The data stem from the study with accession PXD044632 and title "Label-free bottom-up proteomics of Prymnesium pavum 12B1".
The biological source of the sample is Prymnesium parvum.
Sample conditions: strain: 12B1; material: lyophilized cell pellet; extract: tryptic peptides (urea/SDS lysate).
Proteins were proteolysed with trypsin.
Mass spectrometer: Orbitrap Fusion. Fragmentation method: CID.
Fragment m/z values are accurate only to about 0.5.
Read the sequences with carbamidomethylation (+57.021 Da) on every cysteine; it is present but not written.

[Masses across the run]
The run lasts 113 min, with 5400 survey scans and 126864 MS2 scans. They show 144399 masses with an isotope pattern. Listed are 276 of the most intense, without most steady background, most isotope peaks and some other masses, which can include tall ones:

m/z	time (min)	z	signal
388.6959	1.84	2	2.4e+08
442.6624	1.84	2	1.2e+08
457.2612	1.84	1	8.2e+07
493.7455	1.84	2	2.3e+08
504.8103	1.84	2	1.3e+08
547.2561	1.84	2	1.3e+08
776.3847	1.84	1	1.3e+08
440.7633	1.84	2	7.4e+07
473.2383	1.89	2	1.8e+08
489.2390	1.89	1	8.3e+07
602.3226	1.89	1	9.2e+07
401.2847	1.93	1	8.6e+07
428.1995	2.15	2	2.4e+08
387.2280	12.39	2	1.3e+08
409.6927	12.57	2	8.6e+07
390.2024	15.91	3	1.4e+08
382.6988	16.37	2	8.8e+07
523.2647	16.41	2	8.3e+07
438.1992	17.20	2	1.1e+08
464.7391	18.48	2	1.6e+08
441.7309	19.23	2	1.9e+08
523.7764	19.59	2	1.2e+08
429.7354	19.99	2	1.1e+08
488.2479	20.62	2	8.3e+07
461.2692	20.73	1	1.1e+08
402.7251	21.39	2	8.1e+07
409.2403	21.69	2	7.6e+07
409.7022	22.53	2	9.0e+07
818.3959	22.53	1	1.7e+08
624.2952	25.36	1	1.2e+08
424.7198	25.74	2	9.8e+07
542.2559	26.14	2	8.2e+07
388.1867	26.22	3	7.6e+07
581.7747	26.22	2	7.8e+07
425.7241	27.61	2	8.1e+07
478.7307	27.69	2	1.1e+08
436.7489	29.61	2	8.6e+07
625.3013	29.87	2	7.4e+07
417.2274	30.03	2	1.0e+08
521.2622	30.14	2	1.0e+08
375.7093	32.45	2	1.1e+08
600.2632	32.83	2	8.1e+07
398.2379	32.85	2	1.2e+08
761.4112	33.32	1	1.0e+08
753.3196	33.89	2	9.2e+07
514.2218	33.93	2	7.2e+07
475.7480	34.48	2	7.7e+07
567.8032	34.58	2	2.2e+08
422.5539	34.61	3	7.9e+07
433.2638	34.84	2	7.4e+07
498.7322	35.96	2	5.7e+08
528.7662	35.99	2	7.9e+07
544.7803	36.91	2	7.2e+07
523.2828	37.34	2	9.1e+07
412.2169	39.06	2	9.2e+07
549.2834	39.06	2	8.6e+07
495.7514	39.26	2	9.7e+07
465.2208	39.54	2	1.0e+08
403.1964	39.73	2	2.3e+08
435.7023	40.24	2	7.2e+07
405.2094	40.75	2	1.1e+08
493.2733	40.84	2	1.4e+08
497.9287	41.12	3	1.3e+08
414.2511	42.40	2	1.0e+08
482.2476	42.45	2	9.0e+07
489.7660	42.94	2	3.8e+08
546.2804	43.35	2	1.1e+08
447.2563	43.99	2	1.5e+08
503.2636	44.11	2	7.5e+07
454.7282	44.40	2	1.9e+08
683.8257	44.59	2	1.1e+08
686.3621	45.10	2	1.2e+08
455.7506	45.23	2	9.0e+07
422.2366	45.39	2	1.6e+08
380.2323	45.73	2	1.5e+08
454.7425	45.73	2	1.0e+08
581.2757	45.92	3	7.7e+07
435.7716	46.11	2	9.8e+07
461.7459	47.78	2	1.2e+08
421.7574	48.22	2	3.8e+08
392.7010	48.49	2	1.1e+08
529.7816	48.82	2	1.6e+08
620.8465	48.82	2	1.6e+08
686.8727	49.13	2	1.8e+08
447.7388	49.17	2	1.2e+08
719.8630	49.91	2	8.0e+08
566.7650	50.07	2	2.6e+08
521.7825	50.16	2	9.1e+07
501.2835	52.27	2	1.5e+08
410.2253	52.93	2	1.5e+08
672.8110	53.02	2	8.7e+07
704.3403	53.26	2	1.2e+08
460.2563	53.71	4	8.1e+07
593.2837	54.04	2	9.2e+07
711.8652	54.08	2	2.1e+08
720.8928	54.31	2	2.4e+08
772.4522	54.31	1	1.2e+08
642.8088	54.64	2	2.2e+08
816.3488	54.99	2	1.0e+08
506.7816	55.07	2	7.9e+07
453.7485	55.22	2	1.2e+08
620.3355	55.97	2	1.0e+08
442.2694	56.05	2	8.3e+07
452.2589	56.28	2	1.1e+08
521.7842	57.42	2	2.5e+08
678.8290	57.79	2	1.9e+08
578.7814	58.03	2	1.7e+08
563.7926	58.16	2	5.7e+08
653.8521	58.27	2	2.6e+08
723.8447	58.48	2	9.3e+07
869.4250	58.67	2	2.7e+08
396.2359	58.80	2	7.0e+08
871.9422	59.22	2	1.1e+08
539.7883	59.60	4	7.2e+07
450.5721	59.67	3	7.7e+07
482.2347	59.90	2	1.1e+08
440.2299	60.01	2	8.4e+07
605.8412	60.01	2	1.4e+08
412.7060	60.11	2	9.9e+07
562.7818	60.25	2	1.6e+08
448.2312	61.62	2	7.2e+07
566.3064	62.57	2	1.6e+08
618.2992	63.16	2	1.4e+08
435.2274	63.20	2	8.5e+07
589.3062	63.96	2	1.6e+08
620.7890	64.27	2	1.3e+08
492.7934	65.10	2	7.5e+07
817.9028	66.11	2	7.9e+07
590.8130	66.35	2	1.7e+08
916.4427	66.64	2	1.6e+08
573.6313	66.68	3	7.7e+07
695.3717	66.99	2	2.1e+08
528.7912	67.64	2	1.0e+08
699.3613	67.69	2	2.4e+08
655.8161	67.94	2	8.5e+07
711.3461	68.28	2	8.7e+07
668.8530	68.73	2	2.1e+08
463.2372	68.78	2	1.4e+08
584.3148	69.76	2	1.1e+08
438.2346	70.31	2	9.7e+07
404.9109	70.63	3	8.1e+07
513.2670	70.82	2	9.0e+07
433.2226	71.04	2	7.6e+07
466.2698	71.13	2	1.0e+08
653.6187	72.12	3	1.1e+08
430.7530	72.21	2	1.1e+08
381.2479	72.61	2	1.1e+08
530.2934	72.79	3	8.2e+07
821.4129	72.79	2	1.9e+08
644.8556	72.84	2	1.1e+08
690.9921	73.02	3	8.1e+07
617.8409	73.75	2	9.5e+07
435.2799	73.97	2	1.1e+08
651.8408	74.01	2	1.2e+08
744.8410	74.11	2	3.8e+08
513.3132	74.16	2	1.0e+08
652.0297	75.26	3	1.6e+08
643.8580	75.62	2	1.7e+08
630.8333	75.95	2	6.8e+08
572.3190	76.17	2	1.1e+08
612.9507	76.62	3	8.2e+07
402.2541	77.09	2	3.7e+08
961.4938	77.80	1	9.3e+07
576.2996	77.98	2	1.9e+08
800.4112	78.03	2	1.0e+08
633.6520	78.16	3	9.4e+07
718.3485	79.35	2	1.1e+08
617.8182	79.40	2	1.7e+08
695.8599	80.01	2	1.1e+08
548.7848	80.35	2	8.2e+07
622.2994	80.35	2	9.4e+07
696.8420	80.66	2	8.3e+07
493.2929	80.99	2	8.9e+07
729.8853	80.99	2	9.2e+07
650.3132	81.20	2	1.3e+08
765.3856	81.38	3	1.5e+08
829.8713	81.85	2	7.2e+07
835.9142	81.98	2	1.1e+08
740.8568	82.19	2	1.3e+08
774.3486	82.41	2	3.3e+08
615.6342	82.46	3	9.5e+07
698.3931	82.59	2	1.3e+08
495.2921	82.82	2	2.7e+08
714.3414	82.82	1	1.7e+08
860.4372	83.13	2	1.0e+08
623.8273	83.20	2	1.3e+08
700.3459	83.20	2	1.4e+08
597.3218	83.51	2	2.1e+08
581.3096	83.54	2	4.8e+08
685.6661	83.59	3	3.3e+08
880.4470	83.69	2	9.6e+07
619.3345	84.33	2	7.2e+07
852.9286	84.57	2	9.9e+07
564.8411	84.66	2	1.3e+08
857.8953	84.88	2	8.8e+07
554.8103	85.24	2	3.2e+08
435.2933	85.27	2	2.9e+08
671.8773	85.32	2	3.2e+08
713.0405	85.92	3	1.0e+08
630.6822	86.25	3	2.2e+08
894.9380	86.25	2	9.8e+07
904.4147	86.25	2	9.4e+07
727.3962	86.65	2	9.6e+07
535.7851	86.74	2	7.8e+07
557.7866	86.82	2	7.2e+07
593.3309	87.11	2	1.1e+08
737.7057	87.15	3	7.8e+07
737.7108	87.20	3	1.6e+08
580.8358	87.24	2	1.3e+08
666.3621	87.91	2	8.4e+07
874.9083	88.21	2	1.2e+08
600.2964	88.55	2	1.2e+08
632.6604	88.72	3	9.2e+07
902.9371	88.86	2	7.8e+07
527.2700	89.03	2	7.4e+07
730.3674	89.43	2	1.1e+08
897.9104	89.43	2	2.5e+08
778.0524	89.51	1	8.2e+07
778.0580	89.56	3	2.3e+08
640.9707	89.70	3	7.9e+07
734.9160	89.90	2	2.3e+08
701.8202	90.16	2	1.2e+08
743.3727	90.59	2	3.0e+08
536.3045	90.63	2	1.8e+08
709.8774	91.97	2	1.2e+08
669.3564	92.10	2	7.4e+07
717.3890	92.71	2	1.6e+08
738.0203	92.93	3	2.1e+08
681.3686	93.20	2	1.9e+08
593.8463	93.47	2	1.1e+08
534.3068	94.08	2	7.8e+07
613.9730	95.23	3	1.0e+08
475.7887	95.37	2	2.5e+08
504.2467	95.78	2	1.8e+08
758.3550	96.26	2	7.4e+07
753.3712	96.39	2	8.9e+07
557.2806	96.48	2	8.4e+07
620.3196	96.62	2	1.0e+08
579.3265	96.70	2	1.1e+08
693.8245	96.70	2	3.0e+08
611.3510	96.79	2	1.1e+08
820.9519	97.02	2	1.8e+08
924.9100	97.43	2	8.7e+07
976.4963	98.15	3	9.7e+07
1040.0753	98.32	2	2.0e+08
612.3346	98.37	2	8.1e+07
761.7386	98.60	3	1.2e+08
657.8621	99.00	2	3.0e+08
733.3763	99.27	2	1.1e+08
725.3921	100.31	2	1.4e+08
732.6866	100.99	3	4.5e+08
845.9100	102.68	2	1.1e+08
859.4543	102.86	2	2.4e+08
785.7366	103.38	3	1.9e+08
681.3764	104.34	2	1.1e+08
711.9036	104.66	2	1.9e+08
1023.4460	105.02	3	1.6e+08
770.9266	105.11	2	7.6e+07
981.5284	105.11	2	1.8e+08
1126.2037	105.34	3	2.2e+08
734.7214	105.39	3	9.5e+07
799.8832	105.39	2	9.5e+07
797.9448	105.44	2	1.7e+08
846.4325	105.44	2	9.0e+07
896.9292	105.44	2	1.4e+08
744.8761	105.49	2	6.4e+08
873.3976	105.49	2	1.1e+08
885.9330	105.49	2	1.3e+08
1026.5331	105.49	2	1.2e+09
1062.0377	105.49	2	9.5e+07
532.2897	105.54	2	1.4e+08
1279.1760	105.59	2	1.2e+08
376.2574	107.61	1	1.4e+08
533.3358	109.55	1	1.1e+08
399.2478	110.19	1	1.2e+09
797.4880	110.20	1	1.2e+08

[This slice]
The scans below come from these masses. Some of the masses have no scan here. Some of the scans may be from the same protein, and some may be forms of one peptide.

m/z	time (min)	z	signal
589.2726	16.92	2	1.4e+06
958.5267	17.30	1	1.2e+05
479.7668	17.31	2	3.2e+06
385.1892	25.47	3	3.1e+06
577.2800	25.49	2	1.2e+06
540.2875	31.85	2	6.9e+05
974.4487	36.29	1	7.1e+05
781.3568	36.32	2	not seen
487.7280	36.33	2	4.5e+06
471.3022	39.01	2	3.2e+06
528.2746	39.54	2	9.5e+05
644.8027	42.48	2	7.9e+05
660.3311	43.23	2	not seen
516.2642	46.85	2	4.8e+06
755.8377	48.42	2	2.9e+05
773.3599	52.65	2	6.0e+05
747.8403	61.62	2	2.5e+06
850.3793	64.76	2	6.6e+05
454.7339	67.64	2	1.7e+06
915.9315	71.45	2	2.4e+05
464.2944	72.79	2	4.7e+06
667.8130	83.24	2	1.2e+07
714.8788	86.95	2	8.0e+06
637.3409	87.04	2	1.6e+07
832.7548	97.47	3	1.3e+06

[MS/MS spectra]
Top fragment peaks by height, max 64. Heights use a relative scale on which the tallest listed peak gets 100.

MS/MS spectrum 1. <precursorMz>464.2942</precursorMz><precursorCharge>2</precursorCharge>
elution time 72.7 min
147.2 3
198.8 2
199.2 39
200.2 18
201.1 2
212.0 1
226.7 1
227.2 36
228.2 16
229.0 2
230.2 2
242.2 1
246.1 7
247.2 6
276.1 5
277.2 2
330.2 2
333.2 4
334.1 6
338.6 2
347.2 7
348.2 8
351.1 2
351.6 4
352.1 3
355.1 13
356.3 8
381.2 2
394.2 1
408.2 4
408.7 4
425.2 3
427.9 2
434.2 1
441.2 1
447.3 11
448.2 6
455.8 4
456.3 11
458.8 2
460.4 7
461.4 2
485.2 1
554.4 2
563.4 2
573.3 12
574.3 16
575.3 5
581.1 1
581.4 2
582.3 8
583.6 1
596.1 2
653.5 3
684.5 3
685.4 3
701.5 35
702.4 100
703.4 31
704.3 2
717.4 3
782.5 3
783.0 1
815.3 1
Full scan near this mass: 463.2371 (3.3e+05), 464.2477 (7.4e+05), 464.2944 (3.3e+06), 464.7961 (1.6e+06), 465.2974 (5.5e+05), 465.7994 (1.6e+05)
Fragment assignments: y1+ 147.2; a2+ 199.2; b2+ 227.2; y2+ 276.1; y3-NH3+ 330.2; y3+ 347.2; b3+ 355.1; prec-NH3++ 456.3; y4+ 460.4; y4+ 13C 461.4; y5+ 573.3; b5+ 581.4; y6+ 701.5
Candidate: LIQLLAEK
Confidence in the match: very high, 99%
Source protein: ABC transporter domain-containing protein (AB1Y20_015341, A0AB34K0K0)

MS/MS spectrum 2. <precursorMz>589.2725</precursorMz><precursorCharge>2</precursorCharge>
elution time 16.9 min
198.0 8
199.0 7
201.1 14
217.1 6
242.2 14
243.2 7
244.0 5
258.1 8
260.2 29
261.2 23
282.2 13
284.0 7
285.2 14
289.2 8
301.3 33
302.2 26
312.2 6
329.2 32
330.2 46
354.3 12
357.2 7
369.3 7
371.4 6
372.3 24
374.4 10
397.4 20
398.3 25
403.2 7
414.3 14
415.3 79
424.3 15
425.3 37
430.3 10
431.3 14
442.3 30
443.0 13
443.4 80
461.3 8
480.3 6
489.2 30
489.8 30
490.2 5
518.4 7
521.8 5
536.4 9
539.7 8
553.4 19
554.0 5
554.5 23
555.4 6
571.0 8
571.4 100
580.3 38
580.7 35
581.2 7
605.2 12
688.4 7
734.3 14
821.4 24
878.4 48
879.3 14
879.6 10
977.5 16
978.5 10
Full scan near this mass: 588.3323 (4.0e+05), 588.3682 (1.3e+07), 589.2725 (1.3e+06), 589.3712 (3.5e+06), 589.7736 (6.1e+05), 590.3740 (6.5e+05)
Fragment assignments: b2+ 201.1; b3-H2O+ 282.2; y2+ 289.2; b4+ 357.2; y3+ 403.2; y9-H2O++ 480.3; y9++ 489.2; y10++ 539.7; prec-H2O++ 580.3; y5+ 605.2; b7+ 688.4; y6+ 734.3; y7+ 821.4; y8+ 878.4; y8+ 13C 879.3; y9+ 977.5; y9+ 13C 978.5
Candidate: VTVGSEDSNNR
Confidence in the match: very high, 99%
Source protein: Imidazole acetol-phosphate transaminase (AB1Y20_019161, A0AB34JTP3)

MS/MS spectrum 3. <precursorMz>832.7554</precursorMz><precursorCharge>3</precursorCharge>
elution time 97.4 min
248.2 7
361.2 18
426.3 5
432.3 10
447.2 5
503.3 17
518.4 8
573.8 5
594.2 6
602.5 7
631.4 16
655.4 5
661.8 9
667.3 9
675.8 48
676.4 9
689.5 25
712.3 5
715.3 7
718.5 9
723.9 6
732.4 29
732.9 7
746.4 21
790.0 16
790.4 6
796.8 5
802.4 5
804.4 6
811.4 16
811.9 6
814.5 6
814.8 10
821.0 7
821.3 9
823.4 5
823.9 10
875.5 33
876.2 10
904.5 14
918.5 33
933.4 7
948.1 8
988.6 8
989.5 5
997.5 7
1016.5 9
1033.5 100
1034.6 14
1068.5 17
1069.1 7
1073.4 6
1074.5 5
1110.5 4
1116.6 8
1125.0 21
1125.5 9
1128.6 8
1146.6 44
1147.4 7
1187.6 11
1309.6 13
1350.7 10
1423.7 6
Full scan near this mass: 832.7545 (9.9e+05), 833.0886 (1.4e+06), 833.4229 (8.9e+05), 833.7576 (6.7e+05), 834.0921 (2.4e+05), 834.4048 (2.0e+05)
Fragment assignments: y2+ 248.2; y3+ 361.2; y4+ 432.3; b4+ 447.2; y5+ 503.3; b5+ 518.4; y11++ 573.8; b11++ 594.2; y6+ 602.5; b6+ 631.4; y12++ 655.4; b12-NH3++ or b12-H2O++ 667.3; b12++ 675.8; y7+ 689.5; y13++ 712.3; a7+ 718.5; b13++ 732.4; b7+ 746.4; b14++ 790.0; y15-H2O++ 802.4; y8+ 804.4; y15++ 811.4; b8+ 875.5; y16++ 876.2; b16++ 904.5; y9+ 918.5; y17++ 933.4; b17++ 948.1; b18-H2O++ 988.6; b18++ 997.5; y10-NH3+ or y19-H2O++ 1016.5; y10+ 1033.5; y10+ 13C 1034.6; b20++ 1068.5; b21++ 1125.0; y11-H2O+ 1128.6; y11+ 1146.6; b11+ 1187.6; y12+ 1309.6; b12+ 1350.7; y13+ 1423.7
Candidate: PHVIALDEPTNYLDNDSVAALTK
Confidence in the match: very high, 99%
Source protein: ABC transporter domain-containing protein (AB1Y20_015341, A0AB34K0K0)

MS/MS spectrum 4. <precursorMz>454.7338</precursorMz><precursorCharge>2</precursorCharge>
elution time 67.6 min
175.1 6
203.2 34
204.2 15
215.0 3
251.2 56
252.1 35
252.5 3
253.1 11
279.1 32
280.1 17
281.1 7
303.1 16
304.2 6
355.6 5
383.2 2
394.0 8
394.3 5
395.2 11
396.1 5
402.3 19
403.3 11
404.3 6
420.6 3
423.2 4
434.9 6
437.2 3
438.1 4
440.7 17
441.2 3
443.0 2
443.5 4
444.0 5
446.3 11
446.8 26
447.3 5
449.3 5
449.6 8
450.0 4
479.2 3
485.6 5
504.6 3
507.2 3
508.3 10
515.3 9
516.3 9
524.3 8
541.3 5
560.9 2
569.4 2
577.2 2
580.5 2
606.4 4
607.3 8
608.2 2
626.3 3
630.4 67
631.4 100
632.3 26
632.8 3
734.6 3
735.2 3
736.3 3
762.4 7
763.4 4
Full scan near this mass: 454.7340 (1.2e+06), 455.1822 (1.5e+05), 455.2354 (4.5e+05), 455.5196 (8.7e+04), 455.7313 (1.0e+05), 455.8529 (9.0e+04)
Fragment assignments: y1+ 175.1; a2+ 251.2; b2+ 279.1; y2+ 303.1; b3+ 394.0; y3+ 402.3; b4+ 507.2; y4+ 515.3; b5+ 606.4; y5+ 630.4
Candidate: FMDLVQR
Confidence in the match: very high, 99%
Source protein: Imidazole acetol-phosphate transaminase (AB1Y20_019161, A0AB34JTP3)

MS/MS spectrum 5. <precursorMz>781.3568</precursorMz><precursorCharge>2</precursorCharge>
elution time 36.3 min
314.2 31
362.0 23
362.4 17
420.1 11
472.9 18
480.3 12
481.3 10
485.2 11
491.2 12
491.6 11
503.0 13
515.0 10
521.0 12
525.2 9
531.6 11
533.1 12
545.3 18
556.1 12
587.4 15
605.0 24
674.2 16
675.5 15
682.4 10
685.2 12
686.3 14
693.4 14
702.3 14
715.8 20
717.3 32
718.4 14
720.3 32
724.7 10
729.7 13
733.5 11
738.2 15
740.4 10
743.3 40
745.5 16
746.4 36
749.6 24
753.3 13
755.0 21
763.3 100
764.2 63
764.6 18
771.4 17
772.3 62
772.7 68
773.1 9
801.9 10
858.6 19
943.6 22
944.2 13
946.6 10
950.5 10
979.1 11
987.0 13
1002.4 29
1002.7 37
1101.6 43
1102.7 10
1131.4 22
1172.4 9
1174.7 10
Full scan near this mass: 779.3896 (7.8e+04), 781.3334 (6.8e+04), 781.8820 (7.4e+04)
Fragment assignments: b7-H2O+ 702.3; y13++ 717.3; b7+ 720.3; y6+ 743.3; prec-H2O++ 772.7; y8+ 943.6
Candidate: QTSSQSTVSTNFM(ox)K
Confidence in the match: high, 90%
Source protein: Formate/nitrite transporter (AB1Y20_000475, A0AB34K5F7)

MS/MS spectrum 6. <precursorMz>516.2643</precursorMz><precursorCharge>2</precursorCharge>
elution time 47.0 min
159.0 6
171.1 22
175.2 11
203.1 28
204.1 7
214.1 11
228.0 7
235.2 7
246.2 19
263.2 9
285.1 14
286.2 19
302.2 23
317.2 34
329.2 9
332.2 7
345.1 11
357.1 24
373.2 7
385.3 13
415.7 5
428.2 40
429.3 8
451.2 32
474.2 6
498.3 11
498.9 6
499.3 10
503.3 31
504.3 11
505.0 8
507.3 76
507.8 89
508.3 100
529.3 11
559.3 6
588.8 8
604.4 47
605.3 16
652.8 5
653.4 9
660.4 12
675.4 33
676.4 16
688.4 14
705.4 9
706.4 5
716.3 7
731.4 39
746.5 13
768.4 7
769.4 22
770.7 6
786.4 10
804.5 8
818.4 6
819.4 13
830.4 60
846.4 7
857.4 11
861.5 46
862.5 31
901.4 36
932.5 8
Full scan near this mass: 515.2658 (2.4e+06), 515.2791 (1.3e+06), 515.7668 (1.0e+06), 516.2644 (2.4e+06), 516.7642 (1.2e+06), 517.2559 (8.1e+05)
Fragment assignments: imm W 159.0; b2+ 171.1; y1+ 175.2; y2+ 246.2; b3+ 286.2; y3+ 317.2; a4+ 329.2; b4+ 357.1; b5+ 428.2; b5+ 13C 429.3; y4+ 503.3; y4+ 13C 504.3; prec-H2O++ 507.3; b6+ 529.3; y5+ 604.4; y5+ 13C 605.3; y6+ 675.4; y6+ 13C 676.4; y7+ 746.5; b8-H2O+ 768.4; b8+ 786.4; b9+ 857.4; y8+ 861.5; y8+ 13C 862.5; y9+ 932.5
Candidate: VADAATWAAR
Confidence in the match: very high, 99%
Source protein: ABC transporter domain-containing protein (AB1Y20_015341, A0AB34K0K0)

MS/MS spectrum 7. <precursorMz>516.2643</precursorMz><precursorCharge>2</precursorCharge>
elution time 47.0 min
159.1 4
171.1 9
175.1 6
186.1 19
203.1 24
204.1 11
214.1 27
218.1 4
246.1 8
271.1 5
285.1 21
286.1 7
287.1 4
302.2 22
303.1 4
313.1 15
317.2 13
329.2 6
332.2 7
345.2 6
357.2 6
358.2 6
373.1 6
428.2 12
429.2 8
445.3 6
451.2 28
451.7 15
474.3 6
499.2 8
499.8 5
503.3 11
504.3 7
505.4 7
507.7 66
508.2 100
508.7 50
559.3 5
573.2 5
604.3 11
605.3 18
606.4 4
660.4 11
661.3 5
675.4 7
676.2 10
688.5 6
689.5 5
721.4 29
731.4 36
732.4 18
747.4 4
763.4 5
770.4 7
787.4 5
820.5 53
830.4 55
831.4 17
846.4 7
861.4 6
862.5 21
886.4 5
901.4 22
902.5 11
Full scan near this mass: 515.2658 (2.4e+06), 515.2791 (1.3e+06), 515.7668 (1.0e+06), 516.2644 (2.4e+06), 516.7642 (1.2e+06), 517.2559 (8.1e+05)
Same precursor as scan 6 and at about the same time. Shared peaks include that scan's b5+, y1+, y2+, y3+, y4+, y5+, y6+ and y8+.
Fragment assignments: imm W 159.1; b2+ 171.1; y1+ 175.1; y2+ 246.1; y3+ 317.2; b4+ 357.2; b5+ 428.2; y4+ 503.3; prec-H2O++ 507.7; prec-NH3++ 508.2; y5+ 604.3; y6+ 675.4; y8+ 861.4
Candidate: VADAATWAAR
Confidence in the match: high, 90%
Source protein: ABC transporter domain-containing protein (AB1Y20_015341, A0AB34K0K0)

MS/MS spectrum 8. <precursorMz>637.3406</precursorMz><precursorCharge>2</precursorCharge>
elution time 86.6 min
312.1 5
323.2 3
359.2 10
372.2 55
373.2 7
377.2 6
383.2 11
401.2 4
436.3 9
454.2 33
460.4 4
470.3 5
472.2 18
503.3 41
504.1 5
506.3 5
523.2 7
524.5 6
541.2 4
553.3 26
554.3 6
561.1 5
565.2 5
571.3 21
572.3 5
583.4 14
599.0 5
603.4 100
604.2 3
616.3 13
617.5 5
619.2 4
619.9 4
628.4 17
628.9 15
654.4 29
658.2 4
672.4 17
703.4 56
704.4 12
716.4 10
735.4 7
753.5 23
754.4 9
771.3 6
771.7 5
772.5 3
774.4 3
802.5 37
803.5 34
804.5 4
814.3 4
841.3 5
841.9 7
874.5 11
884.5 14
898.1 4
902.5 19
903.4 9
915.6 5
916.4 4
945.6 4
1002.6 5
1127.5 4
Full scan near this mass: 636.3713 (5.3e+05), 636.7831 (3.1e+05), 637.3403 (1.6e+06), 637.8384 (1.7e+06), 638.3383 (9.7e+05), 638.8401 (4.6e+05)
Fragment assignments: b4+ 359.2; y4+ 372.2; y4+ 13C 373.2; b5-H2O+ 454.2; b5+ 472.2; y5+ 503.3; y5+ 13C 504.1; b6-H2O+ 553.3; b6-H2O+ 13C 554.3; b6+ 571.3; b6+ 13C 572.3; y6+ 616.3; y6+ 13C 617.5; prec-H2O++ 628.4; b7+ 658.2; y7+ 703.4; y7+ 13C 704.4; b8-H2O+ 753.5; b8-H2O+ 13C 754.4; b8+ 771.3; y8+ 802.5; a9+ 874.5; b9-H2O+ 884.5; b9+ 902.5; b9+ 13C 903.4; y9+ 915.6; y10+ 1002.6
Candidate: EAASLVSLMPGAK
Confidence in the match: very high, 99%
Source protein: superoxide dismutase (AB1Y20_003092, A0AB34JCU8)

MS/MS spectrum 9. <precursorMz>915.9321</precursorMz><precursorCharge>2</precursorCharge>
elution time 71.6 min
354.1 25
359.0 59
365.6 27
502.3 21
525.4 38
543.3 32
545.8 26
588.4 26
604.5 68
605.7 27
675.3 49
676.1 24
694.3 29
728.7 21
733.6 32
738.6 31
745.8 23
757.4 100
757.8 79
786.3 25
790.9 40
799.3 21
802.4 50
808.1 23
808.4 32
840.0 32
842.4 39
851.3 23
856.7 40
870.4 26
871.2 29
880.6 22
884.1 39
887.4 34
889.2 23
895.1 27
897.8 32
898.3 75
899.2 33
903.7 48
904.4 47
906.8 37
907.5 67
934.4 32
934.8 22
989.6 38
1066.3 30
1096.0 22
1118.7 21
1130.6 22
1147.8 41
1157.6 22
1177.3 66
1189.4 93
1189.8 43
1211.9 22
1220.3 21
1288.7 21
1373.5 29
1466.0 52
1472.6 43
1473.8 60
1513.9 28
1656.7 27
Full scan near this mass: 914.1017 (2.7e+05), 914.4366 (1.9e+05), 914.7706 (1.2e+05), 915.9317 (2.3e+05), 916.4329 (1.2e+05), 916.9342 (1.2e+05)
Fragment assignments: y3+ 359.0; b6+ 543.3; y6+ 604.5; y7+ 675.3; y16++ 757.4; y17++ 808.4; b9+ 842.4; prec-H2O++ 906.8; y10+ 989.6; y11+ 1118.7; y12+ 1189.4; y13+ 1288.7; b16+ 1472.6; y16+ 1513.9; b18+ 1656.7
Candidate: SETPGAVAESNLAGGMPSR
Confidence in the match: very high, 99%
Source protein: Kinesin motor domain-containing protein (AB1Y20_003997, A0AB34J6L1)

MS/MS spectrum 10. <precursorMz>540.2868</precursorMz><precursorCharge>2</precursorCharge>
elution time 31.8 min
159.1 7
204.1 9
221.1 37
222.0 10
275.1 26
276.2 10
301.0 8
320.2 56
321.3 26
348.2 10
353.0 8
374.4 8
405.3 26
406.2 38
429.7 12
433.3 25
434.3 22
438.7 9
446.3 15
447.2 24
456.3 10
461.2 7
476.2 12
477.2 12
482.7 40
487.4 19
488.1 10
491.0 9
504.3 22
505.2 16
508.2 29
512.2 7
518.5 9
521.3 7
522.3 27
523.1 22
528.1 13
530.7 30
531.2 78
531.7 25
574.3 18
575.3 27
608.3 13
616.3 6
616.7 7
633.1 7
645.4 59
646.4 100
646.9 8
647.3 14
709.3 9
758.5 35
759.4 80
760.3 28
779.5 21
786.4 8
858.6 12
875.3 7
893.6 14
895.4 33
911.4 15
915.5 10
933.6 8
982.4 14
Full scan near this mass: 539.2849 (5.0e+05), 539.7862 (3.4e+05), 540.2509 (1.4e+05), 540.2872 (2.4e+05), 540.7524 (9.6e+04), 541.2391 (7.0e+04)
Fragment assignments: a2+ 159.1; y2+ 275.1; b3+ 301.0; y3+ 374.4; b4-H2O+ 446.3; b4-NH3+ or y7++ 447.2; y8++ 482.7; y4+ 487.4; prec-H2O++ 531.2; b5-H2O+ 575.3; y5+ 616.3; y6+ 779.5; y7-H2O+ 875.3; y7+ 893.6; b8-H2O+ 915.5; b8+ 933.6
Candidate: DANYELVKK
Confidence in the match: very high, 99%
Source protein: ABC transporter domain-containing protein (AB1Y20_015341, A0AB34K0K0)

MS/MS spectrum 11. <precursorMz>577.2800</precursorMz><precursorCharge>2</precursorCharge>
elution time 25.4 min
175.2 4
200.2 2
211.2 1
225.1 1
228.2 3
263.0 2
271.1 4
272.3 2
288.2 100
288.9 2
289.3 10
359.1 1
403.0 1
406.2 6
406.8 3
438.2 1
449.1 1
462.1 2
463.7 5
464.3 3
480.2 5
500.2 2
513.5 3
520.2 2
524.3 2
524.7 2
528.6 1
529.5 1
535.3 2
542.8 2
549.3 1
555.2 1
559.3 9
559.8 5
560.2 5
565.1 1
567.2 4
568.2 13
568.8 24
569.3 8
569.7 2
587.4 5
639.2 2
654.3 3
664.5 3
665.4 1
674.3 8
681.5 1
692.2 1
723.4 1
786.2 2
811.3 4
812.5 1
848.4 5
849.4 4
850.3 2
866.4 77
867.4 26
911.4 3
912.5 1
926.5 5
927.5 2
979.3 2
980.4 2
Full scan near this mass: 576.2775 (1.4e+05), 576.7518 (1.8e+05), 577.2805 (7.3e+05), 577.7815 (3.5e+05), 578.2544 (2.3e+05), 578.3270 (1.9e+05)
Fragment assignments: y1+ 175.2; a2+ 200.2; b2+ 228.2; y2-NH3+ 271.1; y2+ 288.2; y7++ 406.2; y8++ 463.7; b4+ 480.2; y4+ 500.2; b5+ 567.2; prec-H2O++ 568.2; y5+ 587.4; b6+ 654.3; y6+ 674.3; y7+ 811.3; y7+ 13C 812.5; b8-H2O+ 848.4; b8+ 866.4; b8+ 13C 867.4; y8+ 926.5; y8+ 13C 927.5
Candidate: NLDHSSPDIR
Confidence in the match: very high, 99%
Source protein: ABC transporter domain-containing protein (AB1Y20_015341, A0AB34K0K0)

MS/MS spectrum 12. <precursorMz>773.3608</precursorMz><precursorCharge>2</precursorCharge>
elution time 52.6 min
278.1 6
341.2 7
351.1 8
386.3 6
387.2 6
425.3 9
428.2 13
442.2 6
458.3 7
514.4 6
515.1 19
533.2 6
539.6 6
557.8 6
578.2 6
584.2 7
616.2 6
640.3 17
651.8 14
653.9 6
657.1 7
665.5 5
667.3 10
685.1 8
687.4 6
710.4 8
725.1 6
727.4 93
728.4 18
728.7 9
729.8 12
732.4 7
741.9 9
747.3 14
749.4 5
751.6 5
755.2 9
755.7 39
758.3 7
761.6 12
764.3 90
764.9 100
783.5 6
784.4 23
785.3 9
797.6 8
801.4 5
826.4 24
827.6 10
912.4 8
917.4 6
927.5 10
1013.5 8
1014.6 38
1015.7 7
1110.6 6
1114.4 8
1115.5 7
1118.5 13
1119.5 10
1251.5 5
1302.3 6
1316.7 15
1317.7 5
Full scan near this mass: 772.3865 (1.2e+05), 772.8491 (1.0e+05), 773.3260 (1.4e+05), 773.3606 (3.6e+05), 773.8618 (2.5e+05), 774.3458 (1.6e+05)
Fragment assignments: y2+ 278.1; b4-H2O+ 386.3; b4-NH3+ 387.2; y3+ 425.3; b5-H2O+ 514.4; b5-NH3+ 515.1; y5+ 640.3; y6-NH3+ 710.4; y6+ 727.4; y6+ 13C 728.4; prec-H2O++ 764.9; b8-H2O+ 801.4; y7+ 826.4; y7+ 13C 827.6; y8+ 927.5; y9+ 1014.6; y9+ 13C 1015.7; b12-NH3+ 1251.5; y12+ 1316.7; y12+ 13C 1317.7
Candidate: QTSSQSTVSTNFMK
Confidence in the match: very high, 99%
Source protein: Formate/nitrite transporter (AB1Y20_000475, A0AB34K5F7)

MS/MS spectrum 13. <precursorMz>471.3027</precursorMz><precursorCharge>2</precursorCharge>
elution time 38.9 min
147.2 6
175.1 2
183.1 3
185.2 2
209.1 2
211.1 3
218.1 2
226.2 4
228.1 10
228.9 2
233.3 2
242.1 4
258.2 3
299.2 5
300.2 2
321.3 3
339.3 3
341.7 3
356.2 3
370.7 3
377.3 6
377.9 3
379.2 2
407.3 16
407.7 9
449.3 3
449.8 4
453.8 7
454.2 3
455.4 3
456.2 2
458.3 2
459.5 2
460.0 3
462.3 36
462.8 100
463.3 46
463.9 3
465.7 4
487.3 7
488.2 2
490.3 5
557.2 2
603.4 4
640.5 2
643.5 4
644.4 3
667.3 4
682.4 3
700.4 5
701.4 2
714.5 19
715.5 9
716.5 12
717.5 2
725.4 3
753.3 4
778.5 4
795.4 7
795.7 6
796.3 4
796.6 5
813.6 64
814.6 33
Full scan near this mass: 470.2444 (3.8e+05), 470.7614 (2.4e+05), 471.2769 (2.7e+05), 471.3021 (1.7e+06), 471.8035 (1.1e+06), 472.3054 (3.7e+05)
Fragment assignments: y1+ 147.2; b2-NH3+ 209.1; b2+ 226.2; y2-H2O+ 258.2; b3-H2O+ 321.3; b3+ 339.3; y7++ 407.3; prec-H2O++ 462.8; y4+ 490.3; y5+ 603.4; y6+ 716.5; y6+ 13C 717.5; y7+ 813.6; y7+ 13C 814.6
Candidate: KPILTLEK
Confidence in the match: very high, 98%
Source protein: ABC transporter domain-containing protein (AB1Y20_015341, A0AB34K0K0)

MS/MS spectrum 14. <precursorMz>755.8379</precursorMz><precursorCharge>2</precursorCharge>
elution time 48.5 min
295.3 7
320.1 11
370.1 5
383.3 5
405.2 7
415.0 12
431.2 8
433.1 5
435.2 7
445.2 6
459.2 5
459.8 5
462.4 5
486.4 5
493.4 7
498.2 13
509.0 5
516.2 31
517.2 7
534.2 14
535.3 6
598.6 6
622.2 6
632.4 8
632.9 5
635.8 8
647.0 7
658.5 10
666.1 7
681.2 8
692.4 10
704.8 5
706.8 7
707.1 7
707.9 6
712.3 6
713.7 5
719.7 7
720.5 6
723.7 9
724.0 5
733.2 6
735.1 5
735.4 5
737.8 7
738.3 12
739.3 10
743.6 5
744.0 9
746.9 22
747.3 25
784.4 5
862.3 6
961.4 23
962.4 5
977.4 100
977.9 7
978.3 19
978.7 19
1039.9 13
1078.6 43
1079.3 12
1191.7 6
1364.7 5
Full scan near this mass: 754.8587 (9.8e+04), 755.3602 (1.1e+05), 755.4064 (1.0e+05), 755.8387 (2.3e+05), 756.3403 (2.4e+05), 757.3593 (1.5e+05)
Fragment assignments: b3+ 320.1; b4-H2O+ 415.0; b4+ 433.1; y4+ 493.4; b5-H2O+ 516.2; b5-H2O+ 13C 517.2; b5+ 534.2; b5+ 13C 535.3; y5+ 622.2; y11++ 647.0; y12++ 712.3; y6-H2O+ 733.2; prec-H2O++ 746.9; y7-H2O+ 862.3; y8+ 977.4; y9+ 1078.6; y10+ 1191.7; b12+ 1364.7
Candidate: SMTLTPEEEAQM(ox)K
Confidence in the match: very high, 99%
Source protein: ABC transporter domain-containing protein (AB1Y20_015341, A0AB34K0K0)

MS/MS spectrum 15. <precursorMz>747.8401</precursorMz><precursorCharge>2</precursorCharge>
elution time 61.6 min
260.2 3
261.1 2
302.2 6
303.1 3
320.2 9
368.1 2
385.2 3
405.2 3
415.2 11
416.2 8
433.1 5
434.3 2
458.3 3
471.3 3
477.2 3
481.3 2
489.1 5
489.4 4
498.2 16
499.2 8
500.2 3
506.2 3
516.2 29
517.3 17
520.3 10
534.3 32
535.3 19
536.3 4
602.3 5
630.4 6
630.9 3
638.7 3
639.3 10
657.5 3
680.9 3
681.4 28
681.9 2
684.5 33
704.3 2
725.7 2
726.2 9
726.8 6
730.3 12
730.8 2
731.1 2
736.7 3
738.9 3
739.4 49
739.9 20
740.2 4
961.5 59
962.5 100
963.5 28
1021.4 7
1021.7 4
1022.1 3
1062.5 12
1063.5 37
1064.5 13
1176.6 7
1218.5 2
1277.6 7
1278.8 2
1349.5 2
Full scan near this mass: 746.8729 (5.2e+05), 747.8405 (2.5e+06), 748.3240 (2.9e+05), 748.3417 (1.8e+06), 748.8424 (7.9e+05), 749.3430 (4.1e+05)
Compared with scan 14, this peptide measures about 16.00 Da lighter. Shared peaks include that scan's b3+, b4+ and b5+. Shifted by that mass, divided by the ion's charge: scan 14's y4+ to 477.2, y8+ to 961.5, y9+ to 1062.5, y11++ to 639.3.
Fragment assignments: y2-H2O+ 260.2; b3-H2O+ 302.2; b3+ 320.2; a4+ 405.2; b4-H2O+ 415.2; b4+ 433.1; y4+ 477.2; y8++ 481.3; a5+ 506.2; b5-H2O+ 516.2; b5+ 534.3; y11++ 639.3; prec-H2O++ 738.9; y8+ 961.5; y9+ 1062.5
Candidate: SMTLTPEEEAQMK
Confidence in the match: very high, 99%
Source protein: ABC transporter domain-containing protein (AB1Y20_015341, A0AB34K0K0)

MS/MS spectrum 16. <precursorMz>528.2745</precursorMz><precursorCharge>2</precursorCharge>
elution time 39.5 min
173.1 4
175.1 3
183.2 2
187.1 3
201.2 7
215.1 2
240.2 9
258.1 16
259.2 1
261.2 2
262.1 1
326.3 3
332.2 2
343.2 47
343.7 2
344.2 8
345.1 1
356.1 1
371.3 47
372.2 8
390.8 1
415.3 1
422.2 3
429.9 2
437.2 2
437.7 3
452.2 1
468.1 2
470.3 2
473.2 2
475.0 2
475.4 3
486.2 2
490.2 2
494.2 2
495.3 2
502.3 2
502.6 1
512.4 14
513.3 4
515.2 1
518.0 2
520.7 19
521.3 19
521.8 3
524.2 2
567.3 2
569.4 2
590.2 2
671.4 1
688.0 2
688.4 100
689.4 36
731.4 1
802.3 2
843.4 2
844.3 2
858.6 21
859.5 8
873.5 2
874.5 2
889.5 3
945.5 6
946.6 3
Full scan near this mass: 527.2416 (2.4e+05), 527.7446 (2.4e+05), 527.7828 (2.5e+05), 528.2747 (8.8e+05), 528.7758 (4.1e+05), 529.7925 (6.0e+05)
Fragment assignments: none made
Candidate: unidentified

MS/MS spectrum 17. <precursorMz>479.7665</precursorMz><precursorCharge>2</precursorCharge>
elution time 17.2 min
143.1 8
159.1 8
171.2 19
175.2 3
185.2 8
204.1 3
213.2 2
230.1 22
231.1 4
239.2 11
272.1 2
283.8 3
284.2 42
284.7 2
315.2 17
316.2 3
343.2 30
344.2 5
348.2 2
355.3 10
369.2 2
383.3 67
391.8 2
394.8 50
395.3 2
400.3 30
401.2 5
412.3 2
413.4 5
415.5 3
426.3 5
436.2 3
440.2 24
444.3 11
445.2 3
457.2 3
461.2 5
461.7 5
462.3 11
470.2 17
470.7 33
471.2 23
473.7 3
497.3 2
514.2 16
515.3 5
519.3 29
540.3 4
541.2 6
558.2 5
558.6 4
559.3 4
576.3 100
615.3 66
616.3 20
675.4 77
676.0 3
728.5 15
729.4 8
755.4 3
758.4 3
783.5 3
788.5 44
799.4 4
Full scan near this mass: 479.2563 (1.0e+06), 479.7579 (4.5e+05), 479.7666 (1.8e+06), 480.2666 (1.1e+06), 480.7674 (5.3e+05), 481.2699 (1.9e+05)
Fragment assignments: a2+ 143.1; b2+ 171.2; y2+ 204.1; b3+ 284.2; y4+ 348.2; a4+ 355.3; b4+ 383.3; y9++ 394.8; b5+ 440.2; y5-H2O+ or y10++ 444.3; y5+ 462.3; prec-H2O++ 470.7; b6+ 497.3; y6+ 519.3; y7-H2O+ 558.2; y7+ 576.3; y8+ 675.4; b9+ 755.4; y9+ 788.5
Candidate: AVIVGGNGSGK
Confidence in the match: very high, 99%
Source protein: ABC transporter domain-containing protein (AB1Y20_015341, A0AB34K0K0)

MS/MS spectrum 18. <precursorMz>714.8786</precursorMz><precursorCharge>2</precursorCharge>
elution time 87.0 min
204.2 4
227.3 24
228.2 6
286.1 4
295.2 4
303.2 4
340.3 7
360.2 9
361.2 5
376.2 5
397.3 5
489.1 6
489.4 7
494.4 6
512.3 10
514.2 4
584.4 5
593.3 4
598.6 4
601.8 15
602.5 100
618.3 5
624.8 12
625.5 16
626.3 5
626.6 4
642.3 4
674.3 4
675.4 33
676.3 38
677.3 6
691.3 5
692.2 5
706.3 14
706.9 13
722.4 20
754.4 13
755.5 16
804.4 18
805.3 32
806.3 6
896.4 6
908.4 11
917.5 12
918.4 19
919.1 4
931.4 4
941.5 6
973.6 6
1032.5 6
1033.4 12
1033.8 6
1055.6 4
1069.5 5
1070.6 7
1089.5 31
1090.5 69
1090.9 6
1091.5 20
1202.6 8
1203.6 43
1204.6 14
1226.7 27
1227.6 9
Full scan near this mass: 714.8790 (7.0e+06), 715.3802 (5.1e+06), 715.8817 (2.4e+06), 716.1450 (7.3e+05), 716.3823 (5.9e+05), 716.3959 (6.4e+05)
Fragment assignments: y2+ 204.2; b2+ 227.3; y3-NH3+ 286.1; y3+ 303.2; b3+ 340.3; y4+ 360.2; b4+ 397.3; y5+ 489.4; b5-H2O+ 494.4; b5+ 512.3; y12++ 601.8; y6+ 618.3; b6+ 625.5; y7+ 675.4; prec-NH3++ 706.9; b7+ 754.4; y8+ 804.4; y9+ 917.5; y10+ 1032.5; b10+ 1069.5; y11+ 1089.5; y12+ 1202.6
Candidate: LLIGDLEGEEGVGK
Confidence in the match: very high, 99%
Source protein: ABC transporter domain-containing protein (AB1Y20_015341, A0AB34K0K0)

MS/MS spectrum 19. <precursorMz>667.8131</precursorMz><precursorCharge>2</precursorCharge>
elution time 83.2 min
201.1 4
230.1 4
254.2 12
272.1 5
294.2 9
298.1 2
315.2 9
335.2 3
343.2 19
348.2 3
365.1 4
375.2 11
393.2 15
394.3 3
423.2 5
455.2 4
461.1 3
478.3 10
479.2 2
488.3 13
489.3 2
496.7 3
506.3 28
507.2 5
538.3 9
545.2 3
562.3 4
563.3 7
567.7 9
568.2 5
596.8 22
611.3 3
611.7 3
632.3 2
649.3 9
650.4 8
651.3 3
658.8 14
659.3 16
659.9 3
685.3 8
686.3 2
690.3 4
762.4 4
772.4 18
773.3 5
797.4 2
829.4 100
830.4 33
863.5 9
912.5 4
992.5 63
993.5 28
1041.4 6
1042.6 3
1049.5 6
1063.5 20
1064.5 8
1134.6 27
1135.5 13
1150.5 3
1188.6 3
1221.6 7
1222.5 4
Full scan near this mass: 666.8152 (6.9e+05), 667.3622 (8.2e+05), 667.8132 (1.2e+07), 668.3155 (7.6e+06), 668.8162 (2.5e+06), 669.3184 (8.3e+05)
Fragment assignments: b2+ 201.1; b3-H2O+ 254.2; b3+ 272.1; y2+ 294.2; a4+ 315.2; b4+ 343.2; y3+ 423.2; a5+ 478.3; b5-H2O+ 488.3; y8++ 496.7; b5+ 506.3; b5+ 13C 507.2; y4+ 538.3; b6+ 563.3; y10++ 567.7; y11++ 611.3; b7-H2O+ 632.3; b7+ 650.4; b7+ 13C 651.3; prec-H2O++ 658.8; y5+ 685.3; y5+ 13C 686.3; y6+ 772.4; y6+ 13C 773.3; b8+ 797.4; y7+ 829.4; y7+ 13C 830.4; b9+ 912.5; y8+ 992.5; y8+ 13C 993.5; b10+ 1041.4; b10+ 13C 1042.6; y9+ 1063.5; y9+ 13C 1064.5; y10+ 1134.6; y10+ 13C 1135.5; b11+ 1188.6; y11+ 1221.6; y11+ 13C 1222.5
Candidate: ISAAYGSFDEFK
Confidence in the match: very high, 99%
Source protein: superoxide dismutase (AB1Y20_003092, A0AB34JCU8)

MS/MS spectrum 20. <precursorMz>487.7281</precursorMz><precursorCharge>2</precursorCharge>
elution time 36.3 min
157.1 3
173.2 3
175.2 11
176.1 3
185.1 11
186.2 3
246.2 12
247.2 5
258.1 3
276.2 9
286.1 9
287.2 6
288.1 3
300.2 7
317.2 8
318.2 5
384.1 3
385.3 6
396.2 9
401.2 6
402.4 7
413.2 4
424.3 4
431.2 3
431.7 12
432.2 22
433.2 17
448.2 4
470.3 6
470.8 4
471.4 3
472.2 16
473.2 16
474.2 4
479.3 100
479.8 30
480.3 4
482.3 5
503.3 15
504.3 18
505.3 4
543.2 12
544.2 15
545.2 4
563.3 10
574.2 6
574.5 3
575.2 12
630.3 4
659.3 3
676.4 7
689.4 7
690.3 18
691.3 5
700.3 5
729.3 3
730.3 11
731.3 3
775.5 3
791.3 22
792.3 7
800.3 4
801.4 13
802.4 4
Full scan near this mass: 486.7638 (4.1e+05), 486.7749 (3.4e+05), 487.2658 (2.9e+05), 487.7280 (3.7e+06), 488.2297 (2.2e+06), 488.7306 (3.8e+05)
Fragment assignments: y1+ 175.2; b2+ 185.1; y2+ 246.2; a3+ 258.1; b3+ 286.1; y3-NH3+ 300.2; y3+ 317.2; y8++ 396.2; b4+ 401.2; y9++ 431.2; y4+ 432.2; b5+ 472.2; y5+ 503.3; b6+ 543.2; a7+ 630.3; y7+ 689.4; b8+ 729.3; b9+ 800.3
Candidate: (ac)-AATDAADAAR
Confidence in the match: very high, 99%
Source protein: ABC transporter domain-containing protein (AB1Y20_015341, A0AB34K0K0)

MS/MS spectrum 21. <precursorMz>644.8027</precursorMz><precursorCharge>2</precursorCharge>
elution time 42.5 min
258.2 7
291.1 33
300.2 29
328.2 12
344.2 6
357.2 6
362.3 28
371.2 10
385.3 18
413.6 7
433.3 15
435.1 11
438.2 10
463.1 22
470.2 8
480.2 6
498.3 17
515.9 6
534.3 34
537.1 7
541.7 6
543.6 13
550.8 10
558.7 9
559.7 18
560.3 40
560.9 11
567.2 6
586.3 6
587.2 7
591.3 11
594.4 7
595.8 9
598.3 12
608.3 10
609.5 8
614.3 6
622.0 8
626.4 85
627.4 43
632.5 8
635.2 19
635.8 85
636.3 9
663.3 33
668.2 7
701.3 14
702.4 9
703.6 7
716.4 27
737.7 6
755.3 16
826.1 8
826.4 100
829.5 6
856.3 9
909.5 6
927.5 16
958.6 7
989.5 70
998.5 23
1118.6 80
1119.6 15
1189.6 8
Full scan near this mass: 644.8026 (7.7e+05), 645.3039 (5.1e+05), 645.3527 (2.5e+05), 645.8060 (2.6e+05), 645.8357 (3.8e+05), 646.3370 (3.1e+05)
Fragment assignments: y3+ 291.1; b3+ 300.2; y4-H2O+ 344.2; y4+ 362.3; y5+ 433.3; b4+ 463.1; y6+ 534.3; y10++ 559.7; y11-H2O++ 586.3; a5+ 598.3; b5-H2O+ 608.3; b5+ 626.4; b5+ 13C 627.4; prec-H2O++ 635.8; y7+ 663.3; b6+ 755.3; y8+ 826.4; b7+ 856.3; b8-H2O+ 909.5; b8+ 927.5; y9+ 989.5; b9+ 998.5; y10+ 1118.6; y10+ 13C 1119.6; y11+ 1189.6
Candidate: VAEYYETAASGK
Confidence in the match: very high, 99%
Source protein: superoxide dismutase (AB1Y20_003092, A0AB34JCU8)

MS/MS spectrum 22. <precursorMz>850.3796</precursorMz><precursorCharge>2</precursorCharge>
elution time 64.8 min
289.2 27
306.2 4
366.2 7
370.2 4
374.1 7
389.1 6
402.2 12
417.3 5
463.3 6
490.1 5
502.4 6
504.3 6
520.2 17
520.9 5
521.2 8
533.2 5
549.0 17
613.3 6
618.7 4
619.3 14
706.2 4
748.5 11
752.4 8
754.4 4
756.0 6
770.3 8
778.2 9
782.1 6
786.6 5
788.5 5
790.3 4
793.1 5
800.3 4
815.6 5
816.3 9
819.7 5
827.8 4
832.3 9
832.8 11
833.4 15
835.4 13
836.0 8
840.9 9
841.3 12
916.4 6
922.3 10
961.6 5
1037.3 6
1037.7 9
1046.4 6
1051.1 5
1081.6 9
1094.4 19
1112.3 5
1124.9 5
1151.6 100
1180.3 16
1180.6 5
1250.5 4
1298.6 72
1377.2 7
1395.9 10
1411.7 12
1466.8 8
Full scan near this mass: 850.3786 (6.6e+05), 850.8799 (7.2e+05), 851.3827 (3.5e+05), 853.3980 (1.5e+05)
Fragment assignments: b3+ 289.2; a4+ 374.1; b4+ 402.2; y5+ 463.3; y6-H2O+ 502.4; y6+ 520.2; b5+ 549.0; y7+ 619.3; y8+ 748.5; b8+ 778.2; y9+ 835.4; prec-H2O++ 841.3; y10+ 922.3; y11+ 1037.7; b11+ 1081.6; y12+ 1094.4; y13+ 1151.6; b12+ 1180.3; y14+ 1298.6; y15+ 1411.7; b16+ 1466.8
Candidate: CGALFGGDSSEVGSAASK
Confidence in the match: very high, 99%
Source protein: ABC transporter domain-containing protein (AB1Y20_015341, A0AB34K0K0)

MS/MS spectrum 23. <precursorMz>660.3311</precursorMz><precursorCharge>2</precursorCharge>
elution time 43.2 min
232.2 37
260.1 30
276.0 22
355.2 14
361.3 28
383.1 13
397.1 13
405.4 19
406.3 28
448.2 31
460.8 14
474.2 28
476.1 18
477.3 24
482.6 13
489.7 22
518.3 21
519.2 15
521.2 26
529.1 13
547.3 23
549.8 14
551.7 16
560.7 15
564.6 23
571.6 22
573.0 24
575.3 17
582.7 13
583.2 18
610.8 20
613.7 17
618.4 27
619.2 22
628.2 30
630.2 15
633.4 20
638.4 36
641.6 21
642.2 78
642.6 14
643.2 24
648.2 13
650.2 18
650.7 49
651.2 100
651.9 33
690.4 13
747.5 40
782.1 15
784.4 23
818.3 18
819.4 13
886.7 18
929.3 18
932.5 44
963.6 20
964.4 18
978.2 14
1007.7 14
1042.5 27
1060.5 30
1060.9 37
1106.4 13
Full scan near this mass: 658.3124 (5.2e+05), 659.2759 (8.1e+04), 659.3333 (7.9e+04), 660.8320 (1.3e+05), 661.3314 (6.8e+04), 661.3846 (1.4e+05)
Fragment assignments: a2+ 232.2; b2+ or y2+ 260.1; y3+ 361.3; y4+ 448.2; a4+ 474.2; y6+ 618.4; prec-H2O++ 651.2; y7+ 747.5; b7-NH3+ 784.4; y8+ 818.3; y9+ 932.5; b10-H2O+ or y10-H2O+ 1042.5; y10+ 1060.9
Candidate: CVQNAEVASTLK
Confidence in the match: very high, 99%
Source protein: ABC transporter domain-containing protein (AB1Y20_015341, A0AB34K0K0)

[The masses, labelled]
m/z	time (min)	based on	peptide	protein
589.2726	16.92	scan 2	VTVGSEDSNNR	Imidazole acetol-phosphate transaminase (A0AB34JTP3)
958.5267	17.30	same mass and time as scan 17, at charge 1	AVIVGGNGSGK	ABC transporter domain-containing protein (A0AB34K0K0)
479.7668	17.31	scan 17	AVIVGGNGSGK	ABC transporter domain-containing protein (A0AB34K0K0)
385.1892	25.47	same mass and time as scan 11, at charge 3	NLDHSSPDIR	ABC transporter domain-containing protein (A0AB34K0K0)
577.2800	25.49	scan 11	NLDHSSPDIR	ABC transporter domain-containing protein (A0AB34K0K0)
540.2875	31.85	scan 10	DANYELVKK	ABC transporter domain-containing protein (A0AB34K0K0)
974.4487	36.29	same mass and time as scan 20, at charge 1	(ac)-AATDAADAAR	ABC transporter domain-containing protein (A0AB34K0K0)
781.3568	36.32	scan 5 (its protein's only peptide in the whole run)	QTSSQSTVSTNFM(ox)K	Formate/nitrite transporter (A0AB34K5F7) (rests on one peptide)
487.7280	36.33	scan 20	(ac)-AATDAADAAR	ABC transporter domain-containing protein (A0AB34K0K0)
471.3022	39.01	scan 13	KPILTLEK	ABC transporter domain-containing protein (A0AB34K0K0)
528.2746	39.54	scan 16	unknown	-
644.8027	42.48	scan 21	VAEYYETAASGK	superoxide dismutase (A0AB34JCU8)
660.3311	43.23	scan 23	CVQNAEVASTLK	ABC transporter domain-containing protein (A0AB34K0K0)
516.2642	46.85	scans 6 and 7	VADAATWAAR	ABC transporter domain-containing protein (A0AB34K0K0)
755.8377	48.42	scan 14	SMTLTPEEEAQM(ox)K	ABC transporter domain-containing protein (A0AB34K0K0)
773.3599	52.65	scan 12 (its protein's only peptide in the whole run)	QTSSQSTVSTNFMK	Formate/nitrite transporter (A0AB34K5F7) (rests on one peptide)
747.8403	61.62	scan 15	SMTLTPEEEAQMK	ABC transporter domain-containing protein (A0AB34K0K0)
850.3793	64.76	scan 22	CGALFGGDSSEVGSAASK	ABC transporter domain-containing protein (A0AB34K0K0)
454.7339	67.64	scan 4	FMDLVQR	Imidazole acetol-phosphate transaminase (A0AB34JTP3)
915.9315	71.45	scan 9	SETPGAVAESNLAGGMPSR	Kinesin motor domain-containing protein (A0AB34J6L1)
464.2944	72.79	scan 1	LIQLLAEK	ABC transporter domain-containing protein (A0AB34K0K0)
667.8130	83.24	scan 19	ISAAYGSFDEFK	superoxide dismutase (A0AB34JCU8)
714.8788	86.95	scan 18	LLIGDLEGEEGVGK	ABC transporter domain-containing protein (A0AB34K0K0)
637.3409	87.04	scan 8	EAASLVSLMPGAK	superoxide dismutase (A0AB34JCU8)
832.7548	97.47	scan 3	PHVIALDEPTNYLDNDSVAALTK	ABC transporter domain-containing protein (A0AB34K0K0)

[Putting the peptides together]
- Scans 1, 3, 6, 7, 10, 11, 13, 14, 15, 17, 18, 20, 22 and 23: 12 peptides of ABC transporter domain-containing protein (AB1Y20_015341, A0AB34K0K0). These scans cover residues 2-11, 109-126, 239-246, 250-259, 345-356, 403-411, 443-452, 888-895, 921-931, 937-950, 999-1011 and 1127-1149 of its 1194 residues.
- Scans 2 and 4: 2 peptides of Imidazole acetol-phosphate transaminase (AB1Y20_019161, A0AB34JTP3). These scans cover residues 353-370 of its 383 residues.
- Scans 8, 19 and 21: 3 peptides of superoxide dismutase (AB1Y20_003092, A0AB34JCU8). These scans cover residues 123-135, 172-183 and 264-275 of its 279 residues.